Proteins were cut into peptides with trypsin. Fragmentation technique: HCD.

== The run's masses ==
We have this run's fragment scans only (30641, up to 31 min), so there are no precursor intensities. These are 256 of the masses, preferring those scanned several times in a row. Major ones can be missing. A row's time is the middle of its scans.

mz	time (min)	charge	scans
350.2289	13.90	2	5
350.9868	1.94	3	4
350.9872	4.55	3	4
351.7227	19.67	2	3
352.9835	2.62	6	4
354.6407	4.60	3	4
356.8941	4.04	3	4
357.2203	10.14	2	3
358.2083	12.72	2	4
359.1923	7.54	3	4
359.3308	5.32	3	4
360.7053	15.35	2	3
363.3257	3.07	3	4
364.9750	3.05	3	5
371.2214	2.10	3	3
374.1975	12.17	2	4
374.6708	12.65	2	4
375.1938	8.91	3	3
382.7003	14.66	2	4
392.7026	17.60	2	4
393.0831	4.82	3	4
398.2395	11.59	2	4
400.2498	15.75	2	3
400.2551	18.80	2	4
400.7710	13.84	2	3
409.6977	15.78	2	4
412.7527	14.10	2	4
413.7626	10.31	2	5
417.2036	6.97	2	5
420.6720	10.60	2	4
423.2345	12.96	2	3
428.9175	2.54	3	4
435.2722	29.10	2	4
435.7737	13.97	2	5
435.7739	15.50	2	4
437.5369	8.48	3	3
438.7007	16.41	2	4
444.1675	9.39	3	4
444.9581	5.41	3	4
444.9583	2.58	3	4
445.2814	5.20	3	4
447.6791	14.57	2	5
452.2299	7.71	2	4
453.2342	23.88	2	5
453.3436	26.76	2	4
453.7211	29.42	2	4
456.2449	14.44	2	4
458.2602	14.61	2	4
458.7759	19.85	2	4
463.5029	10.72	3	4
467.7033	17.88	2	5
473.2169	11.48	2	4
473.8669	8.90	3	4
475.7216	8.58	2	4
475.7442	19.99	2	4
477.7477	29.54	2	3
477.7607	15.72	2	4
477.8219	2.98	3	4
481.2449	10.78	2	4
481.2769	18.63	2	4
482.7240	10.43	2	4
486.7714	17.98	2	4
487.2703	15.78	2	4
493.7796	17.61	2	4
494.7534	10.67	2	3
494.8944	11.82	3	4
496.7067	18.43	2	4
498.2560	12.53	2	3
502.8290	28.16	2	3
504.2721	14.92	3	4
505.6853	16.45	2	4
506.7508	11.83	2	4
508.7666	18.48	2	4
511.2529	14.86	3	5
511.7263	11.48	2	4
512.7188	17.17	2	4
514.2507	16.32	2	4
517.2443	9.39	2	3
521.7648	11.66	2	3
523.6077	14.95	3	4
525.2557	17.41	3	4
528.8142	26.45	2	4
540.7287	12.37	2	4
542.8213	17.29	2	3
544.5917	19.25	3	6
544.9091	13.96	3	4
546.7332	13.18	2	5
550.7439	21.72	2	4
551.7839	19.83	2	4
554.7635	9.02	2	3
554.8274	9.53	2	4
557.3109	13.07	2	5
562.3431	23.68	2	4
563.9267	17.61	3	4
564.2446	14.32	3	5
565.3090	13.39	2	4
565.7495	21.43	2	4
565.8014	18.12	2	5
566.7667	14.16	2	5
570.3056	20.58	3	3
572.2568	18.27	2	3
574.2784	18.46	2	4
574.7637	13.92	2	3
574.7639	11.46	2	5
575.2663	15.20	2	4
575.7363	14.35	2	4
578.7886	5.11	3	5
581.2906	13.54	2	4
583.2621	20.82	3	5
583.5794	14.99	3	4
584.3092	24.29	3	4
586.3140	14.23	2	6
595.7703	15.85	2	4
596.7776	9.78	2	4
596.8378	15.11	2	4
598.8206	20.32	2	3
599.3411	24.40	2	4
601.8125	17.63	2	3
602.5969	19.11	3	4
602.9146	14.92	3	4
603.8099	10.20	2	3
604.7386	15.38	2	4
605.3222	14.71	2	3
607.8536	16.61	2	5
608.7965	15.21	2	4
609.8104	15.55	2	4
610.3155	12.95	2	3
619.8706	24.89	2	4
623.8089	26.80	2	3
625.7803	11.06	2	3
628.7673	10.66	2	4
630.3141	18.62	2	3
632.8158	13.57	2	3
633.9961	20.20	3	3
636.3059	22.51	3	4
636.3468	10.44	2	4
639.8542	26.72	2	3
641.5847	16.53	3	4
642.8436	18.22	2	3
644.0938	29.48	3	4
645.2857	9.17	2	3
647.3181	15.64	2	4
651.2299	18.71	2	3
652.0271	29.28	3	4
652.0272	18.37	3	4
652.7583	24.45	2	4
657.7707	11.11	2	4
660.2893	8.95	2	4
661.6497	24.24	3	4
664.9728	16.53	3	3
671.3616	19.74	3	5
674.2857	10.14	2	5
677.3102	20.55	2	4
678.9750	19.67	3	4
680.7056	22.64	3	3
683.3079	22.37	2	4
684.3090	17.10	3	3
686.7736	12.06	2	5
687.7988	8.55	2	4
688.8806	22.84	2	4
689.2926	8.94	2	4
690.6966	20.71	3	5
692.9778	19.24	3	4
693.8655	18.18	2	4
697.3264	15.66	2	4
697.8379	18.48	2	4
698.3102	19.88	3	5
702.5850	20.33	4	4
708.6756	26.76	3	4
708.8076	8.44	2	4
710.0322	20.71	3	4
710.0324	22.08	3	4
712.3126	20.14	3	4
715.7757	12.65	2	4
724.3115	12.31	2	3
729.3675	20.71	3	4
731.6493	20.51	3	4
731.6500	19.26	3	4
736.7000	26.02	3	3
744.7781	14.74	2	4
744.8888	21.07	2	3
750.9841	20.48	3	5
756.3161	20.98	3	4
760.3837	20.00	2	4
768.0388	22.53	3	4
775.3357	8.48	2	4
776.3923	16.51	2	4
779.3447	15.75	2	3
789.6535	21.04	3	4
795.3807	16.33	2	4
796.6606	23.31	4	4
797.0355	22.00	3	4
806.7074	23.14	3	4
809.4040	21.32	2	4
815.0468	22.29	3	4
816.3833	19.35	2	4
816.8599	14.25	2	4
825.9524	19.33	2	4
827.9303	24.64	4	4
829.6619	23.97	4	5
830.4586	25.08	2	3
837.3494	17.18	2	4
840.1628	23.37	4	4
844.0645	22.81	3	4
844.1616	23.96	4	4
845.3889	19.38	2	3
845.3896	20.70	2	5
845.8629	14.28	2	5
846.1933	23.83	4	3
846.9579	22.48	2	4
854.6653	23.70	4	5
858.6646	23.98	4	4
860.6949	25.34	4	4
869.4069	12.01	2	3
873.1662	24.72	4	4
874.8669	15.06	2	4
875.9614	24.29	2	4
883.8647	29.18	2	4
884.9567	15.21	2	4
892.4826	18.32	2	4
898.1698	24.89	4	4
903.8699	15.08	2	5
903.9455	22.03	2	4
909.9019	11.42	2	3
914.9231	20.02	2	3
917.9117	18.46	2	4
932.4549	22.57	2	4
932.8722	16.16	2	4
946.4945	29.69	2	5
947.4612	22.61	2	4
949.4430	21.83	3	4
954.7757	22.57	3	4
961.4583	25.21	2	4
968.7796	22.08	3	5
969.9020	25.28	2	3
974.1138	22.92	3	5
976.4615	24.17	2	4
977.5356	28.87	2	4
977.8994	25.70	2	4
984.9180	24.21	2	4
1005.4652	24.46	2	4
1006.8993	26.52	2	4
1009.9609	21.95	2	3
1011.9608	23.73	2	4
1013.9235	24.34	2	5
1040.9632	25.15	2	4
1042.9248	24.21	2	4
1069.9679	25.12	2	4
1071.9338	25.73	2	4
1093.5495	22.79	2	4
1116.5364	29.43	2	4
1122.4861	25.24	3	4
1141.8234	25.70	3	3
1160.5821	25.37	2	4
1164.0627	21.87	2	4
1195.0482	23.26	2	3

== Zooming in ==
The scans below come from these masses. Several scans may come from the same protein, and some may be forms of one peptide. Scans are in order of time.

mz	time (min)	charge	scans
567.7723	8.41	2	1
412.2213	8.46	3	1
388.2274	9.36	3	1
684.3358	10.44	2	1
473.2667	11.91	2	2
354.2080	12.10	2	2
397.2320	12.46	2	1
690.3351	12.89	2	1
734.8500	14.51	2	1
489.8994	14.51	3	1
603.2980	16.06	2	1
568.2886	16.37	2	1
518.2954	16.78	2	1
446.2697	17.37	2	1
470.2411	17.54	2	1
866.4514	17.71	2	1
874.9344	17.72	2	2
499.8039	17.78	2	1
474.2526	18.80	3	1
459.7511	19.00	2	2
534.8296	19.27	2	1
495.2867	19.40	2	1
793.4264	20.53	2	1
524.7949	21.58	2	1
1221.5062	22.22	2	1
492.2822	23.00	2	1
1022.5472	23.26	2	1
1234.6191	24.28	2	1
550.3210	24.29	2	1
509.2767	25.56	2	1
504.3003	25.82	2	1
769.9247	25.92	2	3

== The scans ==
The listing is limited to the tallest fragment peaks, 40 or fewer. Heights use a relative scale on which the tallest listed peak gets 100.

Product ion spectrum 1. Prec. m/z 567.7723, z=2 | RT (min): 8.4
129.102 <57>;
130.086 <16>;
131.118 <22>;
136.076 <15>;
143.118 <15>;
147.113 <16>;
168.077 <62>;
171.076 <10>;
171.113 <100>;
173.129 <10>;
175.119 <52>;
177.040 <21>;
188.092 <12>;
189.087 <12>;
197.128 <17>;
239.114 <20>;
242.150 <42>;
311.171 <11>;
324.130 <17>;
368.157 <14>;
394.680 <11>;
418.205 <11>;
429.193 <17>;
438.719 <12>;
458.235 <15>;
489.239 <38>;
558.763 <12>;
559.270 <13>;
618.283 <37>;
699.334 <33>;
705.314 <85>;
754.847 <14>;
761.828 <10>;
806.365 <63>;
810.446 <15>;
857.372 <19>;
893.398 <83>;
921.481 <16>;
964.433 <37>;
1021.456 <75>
Assigned peaks: 143.118 [a2], 171.076 [int. ST-H2O], 171.113 [b2], 175.119 [y1], 189.087 [int. ST], 242.150 [b3], 311.171 [b4-H2O], 394.680 [y7-H2O++], 418.205 [y3], 489.239 [y4], 558.763 [precursor-H2O++], 559.270 [precursor-H2O++ isotope], 618.283 [y5], 699.334 [b8-H2O], 705.314 [y6], 806.365 [y7], 893.398 [y8], 964.433 [y9], 1021.456 [y10]
ID: LGASTSEAQDR (99%)

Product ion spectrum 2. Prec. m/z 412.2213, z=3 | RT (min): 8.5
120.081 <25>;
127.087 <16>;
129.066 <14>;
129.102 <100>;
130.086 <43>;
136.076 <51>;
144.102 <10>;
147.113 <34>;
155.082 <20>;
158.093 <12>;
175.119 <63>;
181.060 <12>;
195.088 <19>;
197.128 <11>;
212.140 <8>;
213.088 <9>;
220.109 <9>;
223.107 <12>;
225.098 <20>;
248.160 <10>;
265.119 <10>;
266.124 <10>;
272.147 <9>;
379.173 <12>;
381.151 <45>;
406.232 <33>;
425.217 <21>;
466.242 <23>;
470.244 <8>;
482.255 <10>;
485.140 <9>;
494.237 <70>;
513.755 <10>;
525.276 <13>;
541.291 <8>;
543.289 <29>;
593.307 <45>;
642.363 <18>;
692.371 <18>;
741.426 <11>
Assigned peaks: 129.066 [int. GA], 129.102 [y1-H2O], 130.086 [y1-NH3], 147.113 [y1], 195.088 [b2], 225.098 [int. HS], 248.160 [y2], 266.124 [b3], 272.147 [y5++], 381.151 [b4], 406.232 [y4], 466.242 [a5], 494.237 [b5], 525.276 [y5-H2O], 543.289 [y5], 593.307 [b6], 642.363 [y6], 692.371 [b7], 741.426 [y7]
ID: HGADIVVHSATK (99%)

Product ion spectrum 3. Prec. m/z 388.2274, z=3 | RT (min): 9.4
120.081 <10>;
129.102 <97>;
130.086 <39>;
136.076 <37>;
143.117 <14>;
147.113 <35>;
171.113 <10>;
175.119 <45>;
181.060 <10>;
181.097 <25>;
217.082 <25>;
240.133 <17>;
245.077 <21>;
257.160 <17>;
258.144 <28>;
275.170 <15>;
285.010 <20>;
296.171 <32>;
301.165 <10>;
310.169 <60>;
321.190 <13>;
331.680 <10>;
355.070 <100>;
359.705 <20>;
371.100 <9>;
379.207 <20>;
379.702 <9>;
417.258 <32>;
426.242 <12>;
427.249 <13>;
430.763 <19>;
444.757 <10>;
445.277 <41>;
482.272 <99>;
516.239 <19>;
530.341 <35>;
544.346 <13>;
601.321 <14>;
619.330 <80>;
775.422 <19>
Assigned peaks: 129.102 [y1-H2O], 130.086 [y1-NH3], 143.117 [int. GI-CO], 147.113 [y1], 171.113 [int. GI], 175.119 [b3-H2O++], 257.160 [y2-H2O], 258.144 [y2-NH3], 275.170 [y2], 301.165 [b5-H2O++], 310.169 [b5++], 359.705 [b6++], 379.207 [b7-H2O++], 379.702 [b7-NH3++], 444.757 [b8++], 445.277 [y4], 482.272 [b4], 544.346 [y5], 601.321 [b5-H2O], 619.330 [b5], 775.422 [b7]
ID: RPIDHVGIQK (99%)

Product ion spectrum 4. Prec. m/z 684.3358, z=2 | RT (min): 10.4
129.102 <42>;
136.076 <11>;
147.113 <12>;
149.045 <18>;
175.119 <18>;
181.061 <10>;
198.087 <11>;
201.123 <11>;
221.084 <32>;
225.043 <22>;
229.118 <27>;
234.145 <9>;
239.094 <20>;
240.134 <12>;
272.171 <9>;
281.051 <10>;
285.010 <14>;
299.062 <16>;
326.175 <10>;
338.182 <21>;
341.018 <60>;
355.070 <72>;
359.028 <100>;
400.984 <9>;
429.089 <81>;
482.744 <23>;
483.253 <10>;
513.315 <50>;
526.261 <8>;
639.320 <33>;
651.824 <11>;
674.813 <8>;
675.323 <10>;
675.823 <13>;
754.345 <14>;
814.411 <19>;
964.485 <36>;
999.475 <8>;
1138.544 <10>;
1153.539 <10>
Assigned peaks: 129.102 [y1-H2O], 147.113 [y1], 201.123 [a2], 229.118 [b2], 234.145 [y2], 482.744 [y9++], 526.261 [y10++], 639.320 [y6], 675.323 [precursor-NH3++], 675.823 [precursor-NH3++ isotope], 754.345 [y7], 964.485 [y9], 1138.544 [y11]
ID: IDSSPLDGPNHSK with an M+1 precursor (99%)

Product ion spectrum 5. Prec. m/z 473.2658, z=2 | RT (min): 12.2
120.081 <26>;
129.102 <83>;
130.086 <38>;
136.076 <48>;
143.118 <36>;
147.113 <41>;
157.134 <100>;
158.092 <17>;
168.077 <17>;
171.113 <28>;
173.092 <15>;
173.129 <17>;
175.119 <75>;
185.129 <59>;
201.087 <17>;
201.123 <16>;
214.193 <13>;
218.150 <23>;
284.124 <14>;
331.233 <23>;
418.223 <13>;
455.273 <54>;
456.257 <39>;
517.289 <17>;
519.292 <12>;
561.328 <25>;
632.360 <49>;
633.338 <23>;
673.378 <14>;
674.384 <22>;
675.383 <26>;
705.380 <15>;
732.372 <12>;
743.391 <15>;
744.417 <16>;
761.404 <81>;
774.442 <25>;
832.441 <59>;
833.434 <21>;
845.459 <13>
Assigned peaks: 129.102 [y1-H2O], 130.086 [y1-NH3], 147.113 [y1], 157.134 [a2], 173.092 [int. AT], 185.129 [b2], 201.087 [int. AE], 201.123 [y2-NH3], 218.150 [y2], 331.233 [y3], 561.328 [y5], 632.360 [y6], 743.391 [y7-H2O], 761.404 [y7], 832.441 [y8]
ID: LAEATELAK (99%)

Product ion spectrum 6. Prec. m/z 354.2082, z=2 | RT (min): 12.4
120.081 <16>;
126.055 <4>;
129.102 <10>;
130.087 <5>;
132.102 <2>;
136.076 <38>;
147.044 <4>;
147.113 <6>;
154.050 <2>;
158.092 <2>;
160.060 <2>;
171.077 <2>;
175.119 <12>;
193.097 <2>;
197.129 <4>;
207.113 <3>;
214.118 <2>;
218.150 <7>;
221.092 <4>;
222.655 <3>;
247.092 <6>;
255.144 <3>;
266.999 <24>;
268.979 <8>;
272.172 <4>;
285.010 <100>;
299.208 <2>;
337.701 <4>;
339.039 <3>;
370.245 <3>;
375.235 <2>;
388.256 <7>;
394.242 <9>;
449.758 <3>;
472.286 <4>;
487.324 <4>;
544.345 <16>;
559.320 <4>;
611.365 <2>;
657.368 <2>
Assigned peaks: 129.102 [y1-H2O], 130.087 [y1-NH3], 136.076 [Imm-Y], 147.113 [y1], 193.097 [a2], 214.118 [int. GVG], 218.150 [y2], 221.092 [b2], 370.245 [y4-H2O], 388.256 [y4], 487.324 [y5], 544.345 [y6]
ID: YGVGLAK (99%)

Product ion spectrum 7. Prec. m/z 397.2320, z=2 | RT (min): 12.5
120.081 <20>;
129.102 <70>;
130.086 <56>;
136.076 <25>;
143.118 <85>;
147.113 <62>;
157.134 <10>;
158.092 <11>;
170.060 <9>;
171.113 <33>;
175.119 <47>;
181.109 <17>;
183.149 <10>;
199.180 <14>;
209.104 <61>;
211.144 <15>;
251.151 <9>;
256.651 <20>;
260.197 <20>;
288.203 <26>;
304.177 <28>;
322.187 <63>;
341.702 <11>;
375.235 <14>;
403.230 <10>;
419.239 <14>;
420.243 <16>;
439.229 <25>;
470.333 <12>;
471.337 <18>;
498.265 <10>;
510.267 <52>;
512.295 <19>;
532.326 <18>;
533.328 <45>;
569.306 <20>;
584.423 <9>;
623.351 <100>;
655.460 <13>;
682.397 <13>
Assigned peaks: 136.076 [Imm-Y], 143.118 [a2], 158.092 [y1-NH3], 171.113 [b2], 175.119 [y1], 439.229 [y3], 510.267 [y4], 623.351 [y5]
ID: AVLATYR (95%)
Probably co-isolated: HAIPIIK [z=2] - 147.113 [y1], 209.104 [b2], 260.197 [y2], 322.187 [b3], 419.239 [b4], 470.333 [y4], 532.326 [b5]

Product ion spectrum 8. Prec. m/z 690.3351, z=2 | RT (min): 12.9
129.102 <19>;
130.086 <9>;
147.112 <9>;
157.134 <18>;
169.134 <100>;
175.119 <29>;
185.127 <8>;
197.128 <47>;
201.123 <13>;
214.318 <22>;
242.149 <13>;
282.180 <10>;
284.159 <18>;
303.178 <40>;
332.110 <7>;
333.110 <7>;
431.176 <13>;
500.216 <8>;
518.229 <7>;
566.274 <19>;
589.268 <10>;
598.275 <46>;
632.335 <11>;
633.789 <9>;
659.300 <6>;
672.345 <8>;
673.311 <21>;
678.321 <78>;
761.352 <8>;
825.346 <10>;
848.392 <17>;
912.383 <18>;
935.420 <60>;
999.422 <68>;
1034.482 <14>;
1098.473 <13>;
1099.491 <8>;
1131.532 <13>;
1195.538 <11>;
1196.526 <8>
Assigned peaks: 157.134 [a2], 169.134 [int. PV-CO], 175.119 [y1], 185.127 [b2], 197.128 [int. PV], 282.180 [b3], 284.159 [int. PVS], 303.178 [y3], 500.216 [y9++], 518.229 [int. PVSSM[+15.9949]], 566.274 [y11-CH4SO++], 589.268 [y11-H2O++], 598.275 [y11++], 633.789 [y12++], 678.321 [y6], 761.352 [y7-CH4SO], 825.346 [y7], 848.392 [y8-CH4SO], 912.383 [y8], 935.420 [y9-CH4SO], 999.422 [y9], 1034.482 [y10-CH4SO], 1098.473 [y10], 1195.538 [y11]
ID: LAPVSSM[+15.9949]PYDGAR (99%)

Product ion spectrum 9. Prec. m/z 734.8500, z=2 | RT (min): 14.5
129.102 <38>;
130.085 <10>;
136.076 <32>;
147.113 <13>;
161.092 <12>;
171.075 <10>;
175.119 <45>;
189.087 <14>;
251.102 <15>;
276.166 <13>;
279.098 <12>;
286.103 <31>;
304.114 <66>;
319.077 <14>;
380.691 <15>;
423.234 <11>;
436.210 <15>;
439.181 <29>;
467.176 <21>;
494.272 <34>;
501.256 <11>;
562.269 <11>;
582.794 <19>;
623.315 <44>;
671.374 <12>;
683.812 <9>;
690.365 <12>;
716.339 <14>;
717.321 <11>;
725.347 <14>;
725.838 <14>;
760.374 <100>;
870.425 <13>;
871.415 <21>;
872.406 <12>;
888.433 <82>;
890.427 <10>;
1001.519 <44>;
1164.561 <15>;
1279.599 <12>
Assigned peaks: 136.076 [Imm-Y], 161.092 [a2], 171.075 [b2-H2O], 175.119 [y1], 189.087 [b2], 251.102 [int. DY-CO], 276.166 [y2], 279.098 [int. DY], 286.103 [b3-H2O], 304.114 [b3], 380.691 [y6++], 423.234 [y3], 436.210 [y7-NH3++], 439.181 [a4], 467.176 [b4], 494.272 [y4], 501.256 [y8++], 582.794 [y9++], 623.315 [y5], 725.347 [precursor-H2O++], 725.838 [precursor-NH3++], 760.374 [y6], 870.425 [y7-H2O], 871.415 [y7-NH3], 888.433 [y7], 1001.519 [y8], 1279.599 [y10]
ID: TSDYLQHEAFTR with an M+1 precursor (99%)

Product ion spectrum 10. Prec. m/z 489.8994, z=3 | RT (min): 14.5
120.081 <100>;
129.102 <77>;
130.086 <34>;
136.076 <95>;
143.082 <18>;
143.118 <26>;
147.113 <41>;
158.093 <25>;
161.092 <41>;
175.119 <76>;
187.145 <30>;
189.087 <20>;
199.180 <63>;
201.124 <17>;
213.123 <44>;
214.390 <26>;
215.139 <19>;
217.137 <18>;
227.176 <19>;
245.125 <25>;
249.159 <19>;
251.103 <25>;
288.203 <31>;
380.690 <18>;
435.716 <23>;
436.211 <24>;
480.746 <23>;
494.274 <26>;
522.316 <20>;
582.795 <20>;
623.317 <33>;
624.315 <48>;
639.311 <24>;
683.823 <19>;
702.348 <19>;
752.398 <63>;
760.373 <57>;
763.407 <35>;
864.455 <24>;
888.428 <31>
Assigned peaks: 120.081 [Imm-F], 136.076 [Imm-Y], 158.093 [y1-NH3], 161.092 [a2], 175.119 [y1], 189.087 [b2], 380.690 [y6++], 435.716 [y7-H2O++], 436.211 [y7-NH3++], 494.274 [y4], 582.795 [y9++], 623.317 [y5], 683.823 [y11++], 760.373 [y6], 888.428 [y7]
ID: TSDYLQHEAFTR (99%)

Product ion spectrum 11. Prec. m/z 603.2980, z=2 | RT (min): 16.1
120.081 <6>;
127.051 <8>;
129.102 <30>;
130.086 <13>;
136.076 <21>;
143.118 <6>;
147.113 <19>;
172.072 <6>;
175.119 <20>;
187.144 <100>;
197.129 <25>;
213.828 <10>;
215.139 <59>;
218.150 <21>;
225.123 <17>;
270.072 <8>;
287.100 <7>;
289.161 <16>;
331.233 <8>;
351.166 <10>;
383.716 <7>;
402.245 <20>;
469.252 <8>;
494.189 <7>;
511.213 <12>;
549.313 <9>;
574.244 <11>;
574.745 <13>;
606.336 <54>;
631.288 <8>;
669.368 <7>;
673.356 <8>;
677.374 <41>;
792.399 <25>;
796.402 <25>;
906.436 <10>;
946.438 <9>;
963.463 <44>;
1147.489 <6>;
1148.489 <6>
Assigned peaks: 120.081 [Imm-F], 172.072 [int. GN], 175.119 [y1], 215.139 [a2], 225.123 [b2-H2O], 287.100 [int. GND], 289.161 [y2], 402.245 [y3], 511.213 [b5-H2O], 549.313 [y4], 606.336 [y5], 677.374 [y6], 792.399 [y7], 906.436 [y8], 946.438 [y9-NH3], 963.463 [y9]
ID: ELGNDAGFINR (99%)

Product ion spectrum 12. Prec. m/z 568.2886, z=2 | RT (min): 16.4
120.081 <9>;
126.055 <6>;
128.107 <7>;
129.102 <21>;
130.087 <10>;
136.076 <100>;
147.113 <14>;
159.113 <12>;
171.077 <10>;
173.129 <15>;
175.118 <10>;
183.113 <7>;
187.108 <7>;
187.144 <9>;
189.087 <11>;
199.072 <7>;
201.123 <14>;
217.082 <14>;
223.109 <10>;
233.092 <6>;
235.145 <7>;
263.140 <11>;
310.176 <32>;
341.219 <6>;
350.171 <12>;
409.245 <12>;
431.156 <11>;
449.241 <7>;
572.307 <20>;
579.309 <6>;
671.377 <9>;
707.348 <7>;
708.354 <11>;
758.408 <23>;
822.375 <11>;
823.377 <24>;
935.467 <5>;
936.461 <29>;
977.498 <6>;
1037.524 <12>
Assigned peaks: 120.081 [Imm-F], 173.129 [a2], 175.118 [y1], 183.113 [b2-H2O], 201.123 [b2], 707.348 [y6], 822.375 [y7], 935.467 [y8]
ID: VTLDENAAFR (90%)

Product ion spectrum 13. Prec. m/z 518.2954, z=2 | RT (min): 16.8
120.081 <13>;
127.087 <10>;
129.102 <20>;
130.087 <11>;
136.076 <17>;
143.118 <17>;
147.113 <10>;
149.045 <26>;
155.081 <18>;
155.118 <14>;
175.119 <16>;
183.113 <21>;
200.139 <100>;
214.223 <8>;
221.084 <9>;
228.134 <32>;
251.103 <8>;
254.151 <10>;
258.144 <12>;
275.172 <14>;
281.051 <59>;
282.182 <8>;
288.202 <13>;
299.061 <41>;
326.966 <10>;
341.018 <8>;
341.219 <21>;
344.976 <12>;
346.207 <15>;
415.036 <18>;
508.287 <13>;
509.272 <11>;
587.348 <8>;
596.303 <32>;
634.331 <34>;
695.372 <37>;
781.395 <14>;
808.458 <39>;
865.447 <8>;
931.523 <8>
Assigned peaks: 129.102 [y1-H2O], 130.087 [y1-NH3], 136.076 [Imm-Y], 147.113 [y1], 200.139 [a2], 228.134 [b2], 251.103 [int. SY], 258.144 [y2-NH3], 275.172 [y2], 341.219 [b3], 346.207 [y3], 509.272 [y4], 596.303 [y5], 695.372 [y6], 808.458 [y7]
ID: NLLVSYAQK (99%)

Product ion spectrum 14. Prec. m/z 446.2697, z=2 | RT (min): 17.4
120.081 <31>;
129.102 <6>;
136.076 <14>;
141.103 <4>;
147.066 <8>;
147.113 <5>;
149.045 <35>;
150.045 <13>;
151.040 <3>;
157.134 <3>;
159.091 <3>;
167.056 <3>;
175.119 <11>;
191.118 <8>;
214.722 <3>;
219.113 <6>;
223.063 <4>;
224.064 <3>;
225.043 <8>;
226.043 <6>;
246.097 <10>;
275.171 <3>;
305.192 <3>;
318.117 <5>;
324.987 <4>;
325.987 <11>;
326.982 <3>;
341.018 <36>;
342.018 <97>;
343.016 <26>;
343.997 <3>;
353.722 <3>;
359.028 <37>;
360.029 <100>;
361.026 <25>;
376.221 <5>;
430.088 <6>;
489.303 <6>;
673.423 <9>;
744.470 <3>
Assigned peaks: 120.081 [Imm-F], 129.102 [y1-H2O], 147.113 [y1], 191.118 [a2], 219.113 [b2], 275.171 [y3], 376.221 [y4], 489.303 [y5], 673.423 [y7]
ID: FAAILTGAK (90%)

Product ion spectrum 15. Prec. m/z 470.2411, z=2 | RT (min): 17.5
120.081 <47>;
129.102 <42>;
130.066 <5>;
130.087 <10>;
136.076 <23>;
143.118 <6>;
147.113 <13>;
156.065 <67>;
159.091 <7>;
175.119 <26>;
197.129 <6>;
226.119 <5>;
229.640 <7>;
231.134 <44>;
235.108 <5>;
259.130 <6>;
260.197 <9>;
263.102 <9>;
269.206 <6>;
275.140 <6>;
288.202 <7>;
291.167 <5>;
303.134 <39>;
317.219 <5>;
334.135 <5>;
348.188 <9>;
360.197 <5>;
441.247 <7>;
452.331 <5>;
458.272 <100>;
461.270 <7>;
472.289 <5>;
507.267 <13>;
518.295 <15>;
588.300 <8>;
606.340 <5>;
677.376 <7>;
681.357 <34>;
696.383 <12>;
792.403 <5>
Assigned peaks: 120.081 [Imm-F], 175.119 [y1], 235.108 [a2], 263.102 [b2], 334.135 [b3], 360.197 [y4], 507.267 [y5], 606.340 [y6], 677.376 [y7], 792.403 [y8]
ID: FDAVFGGAR (90%)

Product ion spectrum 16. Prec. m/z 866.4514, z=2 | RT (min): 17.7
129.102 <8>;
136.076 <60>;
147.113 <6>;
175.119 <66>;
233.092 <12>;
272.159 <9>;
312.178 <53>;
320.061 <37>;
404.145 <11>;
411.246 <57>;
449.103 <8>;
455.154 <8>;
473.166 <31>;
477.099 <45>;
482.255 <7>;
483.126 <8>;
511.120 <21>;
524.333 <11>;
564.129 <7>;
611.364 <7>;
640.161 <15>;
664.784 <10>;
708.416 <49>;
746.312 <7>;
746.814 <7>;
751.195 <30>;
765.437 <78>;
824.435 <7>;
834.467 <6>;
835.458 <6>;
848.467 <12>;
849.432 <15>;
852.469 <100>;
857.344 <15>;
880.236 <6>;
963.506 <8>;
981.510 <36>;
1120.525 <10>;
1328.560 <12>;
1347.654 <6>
Assigned peaks: 129.102 [y1-H2O], 136.076 [Imm-Y], 147.113 [y1], 272.159 [b3], 482.255 [b5-NH3], 1120.525 [y9], 1347.654 [y11]
ID: GITINISHVEYQTEK (90%)

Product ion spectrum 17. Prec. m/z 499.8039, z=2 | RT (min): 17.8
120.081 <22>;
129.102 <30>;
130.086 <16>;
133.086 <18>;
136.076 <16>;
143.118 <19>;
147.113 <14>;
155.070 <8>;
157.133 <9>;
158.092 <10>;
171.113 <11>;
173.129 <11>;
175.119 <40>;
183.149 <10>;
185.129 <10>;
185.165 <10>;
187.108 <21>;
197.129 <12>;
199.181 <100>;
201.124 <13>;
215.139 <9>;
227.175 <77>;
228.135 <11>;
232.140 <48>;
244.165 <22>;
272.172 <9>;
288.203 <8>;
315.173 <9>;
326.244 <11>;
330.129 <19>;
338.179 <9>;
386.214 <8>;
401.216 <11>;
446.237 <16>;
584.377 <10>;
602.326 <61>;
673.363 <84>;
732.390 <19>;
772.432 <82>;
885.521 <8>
Assigned peaks: 143.118 [int. VA-CO], 158.092 [y1-NH3], 171.113 [int. VA], 175.119 [y1], 199.181 [a2], 227.175 [b2], 228.135 [int. VAG], 232.140 [y2], 326.244 [b3], 446.237 [y4], 602.326 [y6], 673.363 [y7], 772.432 [y8], 885.521 [y9]
ID: LIVAGVVDGR (99%)

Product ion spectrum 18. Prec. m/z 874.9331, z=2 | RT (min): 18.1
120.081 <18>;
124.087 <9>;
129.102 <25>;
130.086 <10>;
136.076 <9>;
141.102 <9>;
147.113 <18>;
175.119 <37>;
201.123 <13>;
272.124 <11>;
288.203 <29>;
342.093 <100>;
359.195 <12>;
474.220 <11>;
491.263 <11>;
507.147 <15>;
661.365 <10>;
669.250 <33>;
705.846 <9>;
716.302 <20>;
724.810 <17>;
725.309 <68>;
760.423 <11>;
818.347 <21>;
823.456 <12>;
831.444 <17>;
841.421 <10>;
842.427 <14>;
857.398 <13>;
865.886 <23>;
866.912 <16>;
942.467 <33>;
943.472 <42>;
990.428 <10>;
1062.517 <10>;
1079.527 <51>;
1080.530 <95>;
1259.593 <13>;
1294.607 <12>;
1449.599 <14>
Assigned peaks: 120.081 [Imm-F], 129.102 [a2], 175.119 [y1], 760.423 [y6-H2O], 1294.607 [y12]
ID: VGLGQSGDEAGFQLSQR (50%); else SLASMDSRSASHRSTR (15%)
The evidence is split between these peptides.

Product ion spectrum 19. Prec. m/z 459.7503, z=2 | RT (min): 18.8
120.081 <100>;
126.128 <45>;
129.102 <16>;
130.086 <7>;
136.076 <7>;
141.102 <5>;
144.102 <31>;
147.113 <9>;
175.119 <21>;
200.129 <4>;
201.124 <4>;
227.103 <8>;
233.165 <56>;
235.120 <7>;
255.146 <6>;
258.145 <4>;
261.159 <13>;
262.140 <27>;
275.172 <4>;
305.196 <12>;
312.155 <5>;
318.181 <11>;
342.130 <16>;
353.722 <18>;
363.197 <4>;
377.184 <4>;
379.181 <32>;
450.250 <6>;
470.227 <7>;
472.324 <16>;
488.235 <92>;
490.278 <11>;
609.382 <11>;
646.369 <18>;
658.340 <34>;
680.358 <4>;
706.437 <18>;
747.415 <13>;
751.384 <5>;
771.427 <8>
Assigned peaks: 120.081 [Imm-F], 129.102 [y1-H2O], 130.086 [y1-NH3], 147.113 [y1], 227.103 [int. PE], 233.165 [a2], 261.159 [b2], 262.140 [y2], 318.181 [b3], 342.130 [int. PED], 470.227 [y4-H2O], 488.235 [y4], 658.340 [y6], 771.427 [y7]
ID: FLGIPEDK (99%)

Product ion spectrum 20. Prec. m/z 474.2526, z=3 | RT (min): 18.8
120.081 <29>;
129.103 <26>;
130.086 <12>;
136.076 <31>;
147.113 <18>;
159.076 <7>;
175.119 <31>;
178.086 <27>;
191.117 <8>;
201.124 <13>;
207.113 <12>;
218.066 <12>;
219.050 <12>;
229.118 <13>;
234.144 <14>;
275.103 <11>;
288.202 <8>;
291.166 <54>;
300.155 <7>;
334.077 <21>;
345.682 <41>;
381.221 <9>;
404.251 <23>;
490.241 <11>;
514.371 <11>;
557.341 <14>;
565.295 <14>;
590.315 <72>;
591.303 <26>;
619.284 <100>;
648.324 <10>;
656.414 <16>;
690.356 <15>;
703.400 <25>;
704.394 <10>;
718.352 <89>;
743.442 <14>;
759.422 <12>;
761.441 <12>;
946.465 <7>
Assigned peaks: 120.081 [Imm-F], 129.103 [y1-H2O], 130.086 [y1-NH3], 147.113 [y1], 191.117 [a2], 201.124 [int. EV-CO], 229.118 [int. EV], 234.144 [y2], 291.166 [y3], 300.155 [int. IDA], 404.251 [y4], 490.241 [b4], 590.315 [y6], 619.284 [b5], 690.356 [a6], 703.400 [y7], 718.352 [b6], 946.465 [b8]
ID: AFRDEVIDAIGSK (99%)

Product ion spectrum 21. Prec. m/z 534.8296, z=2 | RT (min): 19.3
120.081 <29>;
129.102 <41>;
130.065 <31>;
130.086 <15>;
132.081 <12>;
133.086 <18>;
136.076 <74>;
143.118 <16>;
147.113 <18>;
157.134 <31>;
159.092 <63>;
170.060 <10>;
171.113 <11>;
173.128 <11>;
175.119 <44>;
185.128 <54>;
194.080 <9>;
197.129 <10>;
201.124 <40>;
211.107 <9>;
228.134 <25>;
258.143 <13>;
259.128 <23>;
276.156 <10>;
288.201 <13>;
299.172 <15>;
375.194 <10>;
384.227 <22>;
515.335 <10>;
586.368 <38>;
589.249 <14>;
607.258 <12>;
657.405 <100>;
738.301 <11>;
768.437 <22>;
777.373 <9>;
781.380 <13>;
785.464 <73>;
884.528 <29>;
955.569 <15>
Assigned peaks: 143.118 [int. AV-CO], 157.134 [a2], 171.113 [int. AV], 175.119 [y1], 185.128 [b2], 228.134 [int. VQ], 288.201 [y2], 299.172 [int. AVQ], 515.335 [y4], 586.368 [y5], 657.405 [y6], 768.437 [y7-NH3], 785.464 [y7], 884.528 [y8], 955.569 [y9]
ID: LAVQAANLLR (99%)

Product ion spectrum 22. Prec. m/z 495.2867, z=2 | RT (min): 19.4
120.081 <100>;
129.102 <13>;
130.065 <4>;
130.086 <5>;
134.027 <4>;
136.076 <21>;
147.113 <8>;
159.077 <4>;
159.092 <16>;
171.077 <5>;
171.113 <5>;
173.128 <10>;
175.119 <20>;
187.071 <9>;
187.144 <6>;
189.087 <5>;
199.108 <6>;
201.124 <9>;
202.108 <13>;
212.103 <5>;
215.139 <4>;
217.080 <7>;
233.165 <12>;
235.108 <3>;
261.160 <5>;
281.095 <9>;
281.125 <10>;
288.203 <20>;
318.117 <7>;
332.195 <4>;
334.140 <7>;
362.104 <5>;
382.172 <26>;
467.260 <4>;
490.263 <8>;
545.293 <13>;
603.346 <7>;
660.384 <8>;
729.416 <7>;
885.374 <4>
Assigned peaks: 120.081 [Imm-F], 129.102 [y1-H2O], 130.086 [y1-NH3], 147.113 [y1], 233.165 [a2], 261.160 [b2], 332.195 [b3], 545.293 [y5], 729.416 [y7]
ID: LFALPAETK (95%)

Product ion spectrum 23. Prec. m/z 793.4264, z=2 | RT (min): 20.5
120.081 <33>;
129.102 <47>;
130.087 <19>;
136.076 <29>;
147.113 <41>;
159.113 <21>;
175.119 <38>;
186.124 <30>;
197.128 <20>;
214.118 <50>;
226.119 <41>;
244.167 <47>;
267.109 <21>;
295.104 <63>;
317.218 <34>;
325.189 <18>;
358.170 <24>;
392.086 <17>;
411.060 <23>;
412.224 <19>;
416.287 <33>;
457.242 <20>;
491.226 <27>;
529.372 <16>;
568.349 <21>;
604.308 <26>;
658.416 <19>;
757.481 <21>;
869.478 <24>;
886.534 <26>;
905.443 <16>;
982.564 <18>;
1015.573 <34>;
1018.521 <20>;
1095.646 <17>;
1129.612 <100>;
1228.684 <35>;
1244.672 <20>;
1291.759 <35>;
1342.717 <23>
Assigned peaks: 129.102 [y1-H2O], 130.087 [y1-NH3], 147.113 [y1], 186.124 [int. VN-CO], 214.118 [int. VN], 226.119 [b3-H2O], 317.218 [y3], 358.170 [b4], 416.287 [y4], 457.242 [b5], 529.372 [y5], 658.416 [y6], 757.481 [y7], 886.534 [y8], 1015.573 [y9], 1129.612 [y10], 1228.684 [y11], 1342.717 [y12]
ID: GSVNVNEEVEIVGIK (99%)

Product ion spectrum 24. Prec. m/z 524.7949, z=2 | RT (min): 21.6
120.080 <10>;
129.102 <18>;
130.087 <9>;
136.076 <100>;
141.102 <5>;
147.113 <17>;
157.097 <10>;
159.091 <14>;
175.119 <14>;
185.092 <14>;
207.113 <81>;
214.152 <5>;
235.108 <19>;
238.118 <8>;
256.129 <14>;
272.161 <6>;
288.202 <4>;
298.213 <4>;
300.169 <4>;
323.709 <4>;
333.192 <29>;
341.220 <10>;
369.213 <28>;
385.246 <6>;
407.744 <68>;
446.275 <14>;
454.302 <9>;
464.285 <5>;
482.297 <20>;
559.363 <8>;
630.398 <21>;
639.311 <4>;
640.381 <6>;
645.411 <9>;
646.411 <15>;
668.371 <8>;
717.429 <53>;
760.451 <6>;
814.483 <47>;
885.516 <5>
Assigned peaks: 129.102 [y1-H2O], 130.087 [y1-NH3], 136.076 [Imm-Y], 147.113 [y1], 157.097 [int. PS-CO], 159.091 [Imm-W], 185.092 [int. PS], 207.113 [a2], 235.108 [b2], 238.118 [int. APS-H2O], 256.129 [int. APS], 272.161 [int. SAL], 298.213 [int. ALL], 300.169 [int. LW], 333.192 [y2], 369.213 [int. PSAL], 385.246 [int. SALL], 407.744 [y7++], 446.275 [y3], 482.297 [int. PSALL], 559.363 [y4], 630.398 [y5], 668.371 [int. PSALLW], 717.429 [y6], 814.483 [y7], 885.516 [y8]
ID: YAPSALLWK (99%)

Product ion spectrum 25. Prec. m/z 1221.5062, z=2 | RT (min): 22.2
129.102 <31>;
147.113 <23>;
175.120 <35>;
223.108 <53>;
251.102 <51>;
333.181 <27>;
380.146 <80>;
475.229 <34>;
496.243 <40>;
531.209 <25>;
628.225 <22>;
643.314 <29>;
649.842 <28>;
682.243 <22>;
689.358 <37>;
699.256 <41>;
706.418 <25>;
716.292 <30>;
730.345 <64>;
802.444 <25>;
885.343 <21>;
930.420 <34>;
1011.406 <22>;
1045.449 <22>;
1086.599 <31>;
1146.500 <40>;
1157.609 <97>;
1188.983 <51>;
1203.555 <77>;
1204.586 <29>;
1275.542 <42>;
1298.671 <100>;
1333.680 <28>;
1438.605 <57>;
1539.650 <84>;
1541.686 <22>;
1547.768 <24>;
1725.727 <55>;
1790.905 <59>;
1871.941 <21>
Assigned peaks: 129.102 [y1-H2O], 147.113 [y1], 333.181 [y3], 496.243 [y4], 531.209 [b5], 628.225 [b6-NH3], 643.314 [y5], 699.256 [b7-NH3], 716.292 [b7], 730.345 [y6], 885.343 [b8-NH3], 930.420 [y8], 1045.449 [y9], 1146.500 [y10], 1275.542 [y11], 1438.605 [y12], 1539.650 [y13], 1725.727 [y14]
ID: ATDNENAWTYETDAESFYADK with an M+1 precursor (99%)

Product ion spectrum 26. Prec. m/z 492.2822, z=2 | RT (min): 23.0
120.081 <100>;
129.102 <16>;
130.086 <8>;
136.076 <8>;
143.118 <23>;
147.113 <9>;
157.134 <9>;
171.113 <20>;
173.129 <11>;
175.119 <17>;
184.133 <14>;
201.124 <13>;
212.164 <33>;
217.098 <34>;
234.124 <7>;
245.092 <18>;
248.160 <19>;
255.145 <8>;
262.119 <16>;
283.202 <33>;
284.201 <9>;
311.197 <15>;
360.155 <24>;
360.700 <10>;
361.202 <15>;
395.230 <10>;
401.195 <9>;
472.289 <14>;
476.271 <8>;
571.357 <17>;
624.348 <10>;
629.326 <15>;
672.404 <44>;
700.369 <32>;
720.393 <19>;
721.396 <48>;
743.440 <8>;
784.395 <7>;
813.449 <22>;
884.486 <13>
Assigned peaks: 120.081 [Imm-F], 129.102 [y1-H2O], 130.086 [y1-NH3], 143.118 [a2], 147.113 [y1], 171.113 [b2], 248.160 [y2], 395.230 [y3], 629.326 [y5], 700.369 [y6], 813.449 [y7], 884.486 [y8]
ID: VAIASFFTK (99%)

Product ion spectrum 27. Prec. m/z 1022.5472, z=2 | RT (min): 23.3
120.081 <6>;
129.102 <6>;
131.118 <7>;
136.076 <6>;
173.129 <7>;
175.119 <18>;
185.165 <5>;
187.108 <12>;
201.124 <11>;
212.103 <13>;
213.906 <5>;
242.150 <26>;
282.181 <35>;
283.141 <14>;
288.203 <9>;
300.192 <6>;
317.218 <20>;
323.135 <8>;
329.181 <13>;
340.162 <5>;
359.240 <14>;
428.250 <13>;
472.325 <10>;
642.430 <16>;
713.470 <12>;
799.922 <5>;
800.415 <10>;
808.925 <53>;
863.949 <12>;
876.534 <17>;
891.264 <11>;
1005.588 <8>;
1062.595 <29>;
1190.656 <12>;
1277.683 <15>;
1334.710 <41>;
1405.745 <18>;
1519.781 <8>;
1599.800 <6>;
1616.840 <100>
Assigned peaks: 136.076 [Imm-Y], 173.129 [int. SL-CO], 175.119 [y1], 187.108 [b2], 201.124 [int. SL], 212.103 [int. PN], 242.150 [int. LQ], 282.181 [b3-H2O], 283.141 [int. PNA], 288.203 [y2], 300.192 [b3], 329.181 [int. SLQ], 340.162 [int. QPN], 359.240 [y3], 428.250 [b4], 472.325 [y4], 642.430 [y6], 713.470 [y7], 799.922 [y16-H2O++], 800.415 [y16-NH3++], 808.925 [y16++], 863.949 [y17-H2O++], 876.534 [y8], 1062.595 [y10], 1190.656 [y11], 1277.683 [y12], 1334.710 [y13], 1405.745 [y14], 1519.781 [y15], 1599.800 [y16-NH3], 1616.840 [y16]
ID: VSLQPNAGSQGEYAGLLAIR (99%)

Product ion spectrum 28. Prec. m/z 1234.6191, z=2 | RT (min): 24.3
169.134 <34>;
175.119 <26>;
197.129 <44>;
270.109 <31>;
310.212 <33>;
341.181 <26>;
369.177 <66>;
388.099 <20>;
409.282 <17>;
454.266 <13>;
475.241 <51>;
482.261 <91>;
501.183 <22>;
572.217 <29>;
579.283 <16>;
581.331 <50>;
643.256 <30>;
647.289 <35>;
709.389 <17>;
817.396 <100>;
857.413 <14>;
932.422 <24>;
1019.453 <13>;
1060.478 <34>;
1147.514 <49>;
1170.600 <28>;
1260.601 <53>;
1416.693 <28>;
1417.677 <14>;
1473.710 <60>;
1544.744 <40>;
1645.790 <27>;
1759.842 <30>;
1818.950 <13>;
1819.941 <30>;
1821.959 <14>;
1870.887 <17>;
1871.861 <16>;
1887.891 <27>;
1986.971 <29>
Assigned peaks: 169.134 [int. PV-CO], 175.119 [y1], 197.129 [int. PV], 270.109 [b3], 310.212 [int. PVI], 341.181 [a4], 369.177 [b4], 409.282 [int. PVIV], 454.266 [a5], 475.241 [y3], 482.261 [b5], 581.331 [b6], 647.289 [y5], 709.389 [b7], 817.396 [y7], 932.422 [y8], 1060.478 [y10], 1147.514 [y11], 1260.601 [y12], 1416.693 [y14], 1473.710 [y15], 1544.744 [y16], 1645.790 [y17], 1759.842 [y18], 1870.887 [y19-NH3], 1887.891 [y19], 1986.971 [y20]
ID: GDPVIVQNTAGGVLSGADGLGDWNR (90%)

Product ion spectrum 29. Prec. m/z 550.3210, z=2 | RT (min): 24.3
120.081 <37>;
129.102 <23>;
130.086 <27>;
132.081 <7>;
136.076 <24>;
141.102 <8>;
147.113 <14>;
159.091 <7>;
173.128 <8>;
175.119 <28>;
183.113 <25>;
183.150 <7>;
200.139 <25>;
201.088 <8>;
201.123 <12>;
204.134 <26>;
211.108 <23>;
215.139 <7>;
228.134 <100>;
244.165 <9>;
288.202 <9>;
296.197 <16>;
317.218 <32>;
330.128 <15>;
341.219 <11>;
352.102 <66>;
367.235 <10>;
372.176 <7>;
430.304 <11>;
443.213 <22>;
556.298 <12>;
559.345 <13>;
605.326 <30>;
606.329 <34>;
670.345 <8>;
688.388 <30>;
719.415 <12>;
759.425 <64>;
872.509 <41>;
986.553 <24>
Assigned peaks: 129.102 [y1-H2O], 130.086 [y1-NH3], 147.113 [y1], 200.139 [a2], 201.088 [int. AE], 204.134 [y2], 211.108 [b2-NH3], 228.134 [b2], 317.218 [y3], 330.128 [int. AEE], 341.219 [b3], 372.176 [int. EEI], 430.304 [y4], 443.213 [int. IAEE], 559.345 [y5], 670.345 [b6], 688.388 [y6], 759.425 [y7], 872.509 [y8], 986.553 [y9]
ID: INIAEEILGK (99%)

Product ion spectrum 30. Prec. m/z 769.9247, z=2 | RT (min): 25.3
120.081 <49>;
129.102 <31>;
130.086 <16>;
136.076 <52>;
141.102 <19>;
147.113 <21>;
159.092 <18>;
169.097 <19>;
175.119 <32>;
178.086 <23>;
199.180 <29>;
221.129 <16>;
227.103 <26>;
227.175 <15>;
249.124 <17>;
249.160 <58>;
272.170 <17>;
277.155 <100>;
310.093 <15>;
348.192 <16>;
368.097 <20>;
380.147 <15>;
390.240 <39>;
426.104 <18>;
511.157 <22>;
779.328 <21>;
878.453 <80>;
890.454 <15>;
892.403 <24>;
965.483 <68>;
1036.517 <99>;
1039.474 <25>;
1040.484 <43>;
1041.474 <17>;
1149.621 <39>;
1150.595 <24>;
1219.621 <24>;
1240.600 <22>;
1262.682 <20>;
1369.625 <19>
Assigned peaks: 120.081 [Imm-F], 136.076 [Imm-Y], 141.102 [int. PA-CO], 169.097 [int. PA], 175.119 [y1], 199.180 [int. LL-CO], 227.175 [int. LL], 249.160 [a2], 272.170 [y2], 277.155 [b2], 390.240 [b3], 878.453 [y8], 965.483 [y9], 1036.517 [y10], 1149.621 [y11], 1262.682 [y12]
ID: YLLIASPAGAYFPR (99%)

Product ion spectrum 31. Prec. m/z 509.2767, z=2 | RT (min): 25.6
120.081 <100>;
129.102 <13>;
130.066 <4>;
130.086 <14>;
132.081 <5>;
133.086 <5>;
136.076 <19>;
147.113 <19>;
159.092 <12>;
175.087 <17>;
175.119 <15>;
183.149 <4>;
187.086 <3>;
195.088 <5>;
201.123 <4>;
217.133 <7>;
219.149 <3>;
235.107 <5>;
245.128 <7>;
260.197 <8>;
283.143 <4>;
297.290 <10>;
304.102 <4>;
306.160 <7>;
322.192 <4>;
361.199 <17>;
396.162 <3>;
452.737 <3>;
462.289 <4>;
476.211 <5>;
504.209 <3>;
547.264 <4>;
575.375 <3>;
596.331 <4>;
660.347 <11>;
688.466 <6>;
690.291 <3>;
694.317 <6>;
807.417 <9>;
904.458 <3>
Assigned peaks: 120.081 [Imm-F], 159.092 [Imm-W], 175.119 [y1], 183.149 [a2], 217.133 [int. PF-CO], 245.128 [int. PF], 361.199 [y2], 452.737 [y7++], 547.264 [y4], 660.347 [y5], 807.417 [y6]
ID: LPFLADWR (90%)

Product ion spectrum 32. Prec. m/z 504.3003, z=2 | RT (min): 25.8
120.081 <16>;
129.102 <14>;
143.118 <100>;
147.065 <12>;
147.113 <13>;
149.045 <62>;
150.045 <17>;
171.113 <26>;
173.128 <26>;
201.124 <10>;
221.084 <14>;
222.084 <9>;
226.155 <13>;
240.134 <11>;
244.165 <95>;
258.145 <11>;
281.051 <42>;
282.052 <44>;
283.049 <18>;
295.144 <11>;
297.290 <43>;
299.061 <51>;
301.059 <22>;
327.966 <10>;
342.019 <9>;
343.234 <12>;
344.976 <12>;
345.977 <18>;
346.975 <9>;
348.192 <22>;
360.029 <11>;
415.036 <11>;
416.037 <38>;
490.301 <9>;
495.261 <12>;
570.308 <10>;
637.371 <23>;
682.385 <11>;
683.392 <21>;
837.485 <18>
Assigned peaks: 120.081 [Imm-F], 129.102 [y1-H2O], 143.118 [a2], 147.113 [y1], 171.113 [b2], 226.155 [y2-H2O], 240.134 [b3-H2O], 244.165 [y2], 258.145 [b3], 343.234 [y3], 348.192 [int. SLF], 490.301 [y4], 495.261 [int. SLFF], 637.371 [y5], 837.485 [y7]
ID: GLSLFFVPK (99%)

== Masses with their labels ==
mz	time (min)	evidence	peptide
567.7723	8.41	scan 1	LGASTSEAQDR
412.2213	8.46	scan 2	HGADIVVHSATK
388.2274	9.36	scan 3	RPIDHVGIQK
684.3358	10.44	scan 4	IDSSPLDGPNHSK with an M+1 precursor
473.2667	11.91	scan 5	LAEATELAK
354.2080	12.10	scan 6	YGVGLAK
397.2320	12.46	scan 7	AVLATYR
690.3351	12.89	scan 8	LAPVSSM[+15.9949]PYDGAR
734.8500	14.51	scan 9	TSDYLQHEAFTR with an M+1 precursor
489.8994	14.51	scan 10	TSDYLQHEAFTR
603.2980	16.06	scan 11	ELGNDAGFINR
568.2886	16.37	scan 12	VTLDENAAFR
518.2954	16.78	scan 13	NLLVSYAQK
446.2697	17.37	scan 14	FAAILTGAK
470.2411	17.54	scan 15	FDAVFGGAR
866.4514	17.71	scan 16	GITINISHVEYQTEK
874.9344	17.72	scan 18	VGLGQSGDEAGFQLSQR (only a guess)
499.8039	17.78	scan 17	LIVAGVVDGR
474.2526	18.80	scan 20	AFRDEVIDAIGSK
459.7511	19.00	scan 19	FLGIPEDK
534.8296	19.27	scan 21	LAVQAANLLR
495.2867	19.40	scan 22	LFALPAETK
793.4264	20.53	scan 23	GSVNVNEEVEIVGIK
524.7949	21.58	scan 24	YAPSALLWK
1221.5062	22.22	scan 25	ATDNENAWTYETDAESFYADK with an M+1 precursor
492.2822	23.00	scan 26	VAIASFFTK
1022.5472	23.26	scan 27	VSLQPNAGSQGEYAGLLAIR
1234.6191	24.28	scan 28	GDPVIVQNTAGGVLSGADGLGDWNR
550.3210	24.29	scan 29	INIAEEILGK
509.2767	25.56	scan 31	LPFLADWR
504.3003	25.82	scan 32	GLSLFFVPK
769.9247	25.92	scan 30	YLLIASPAGAYFPR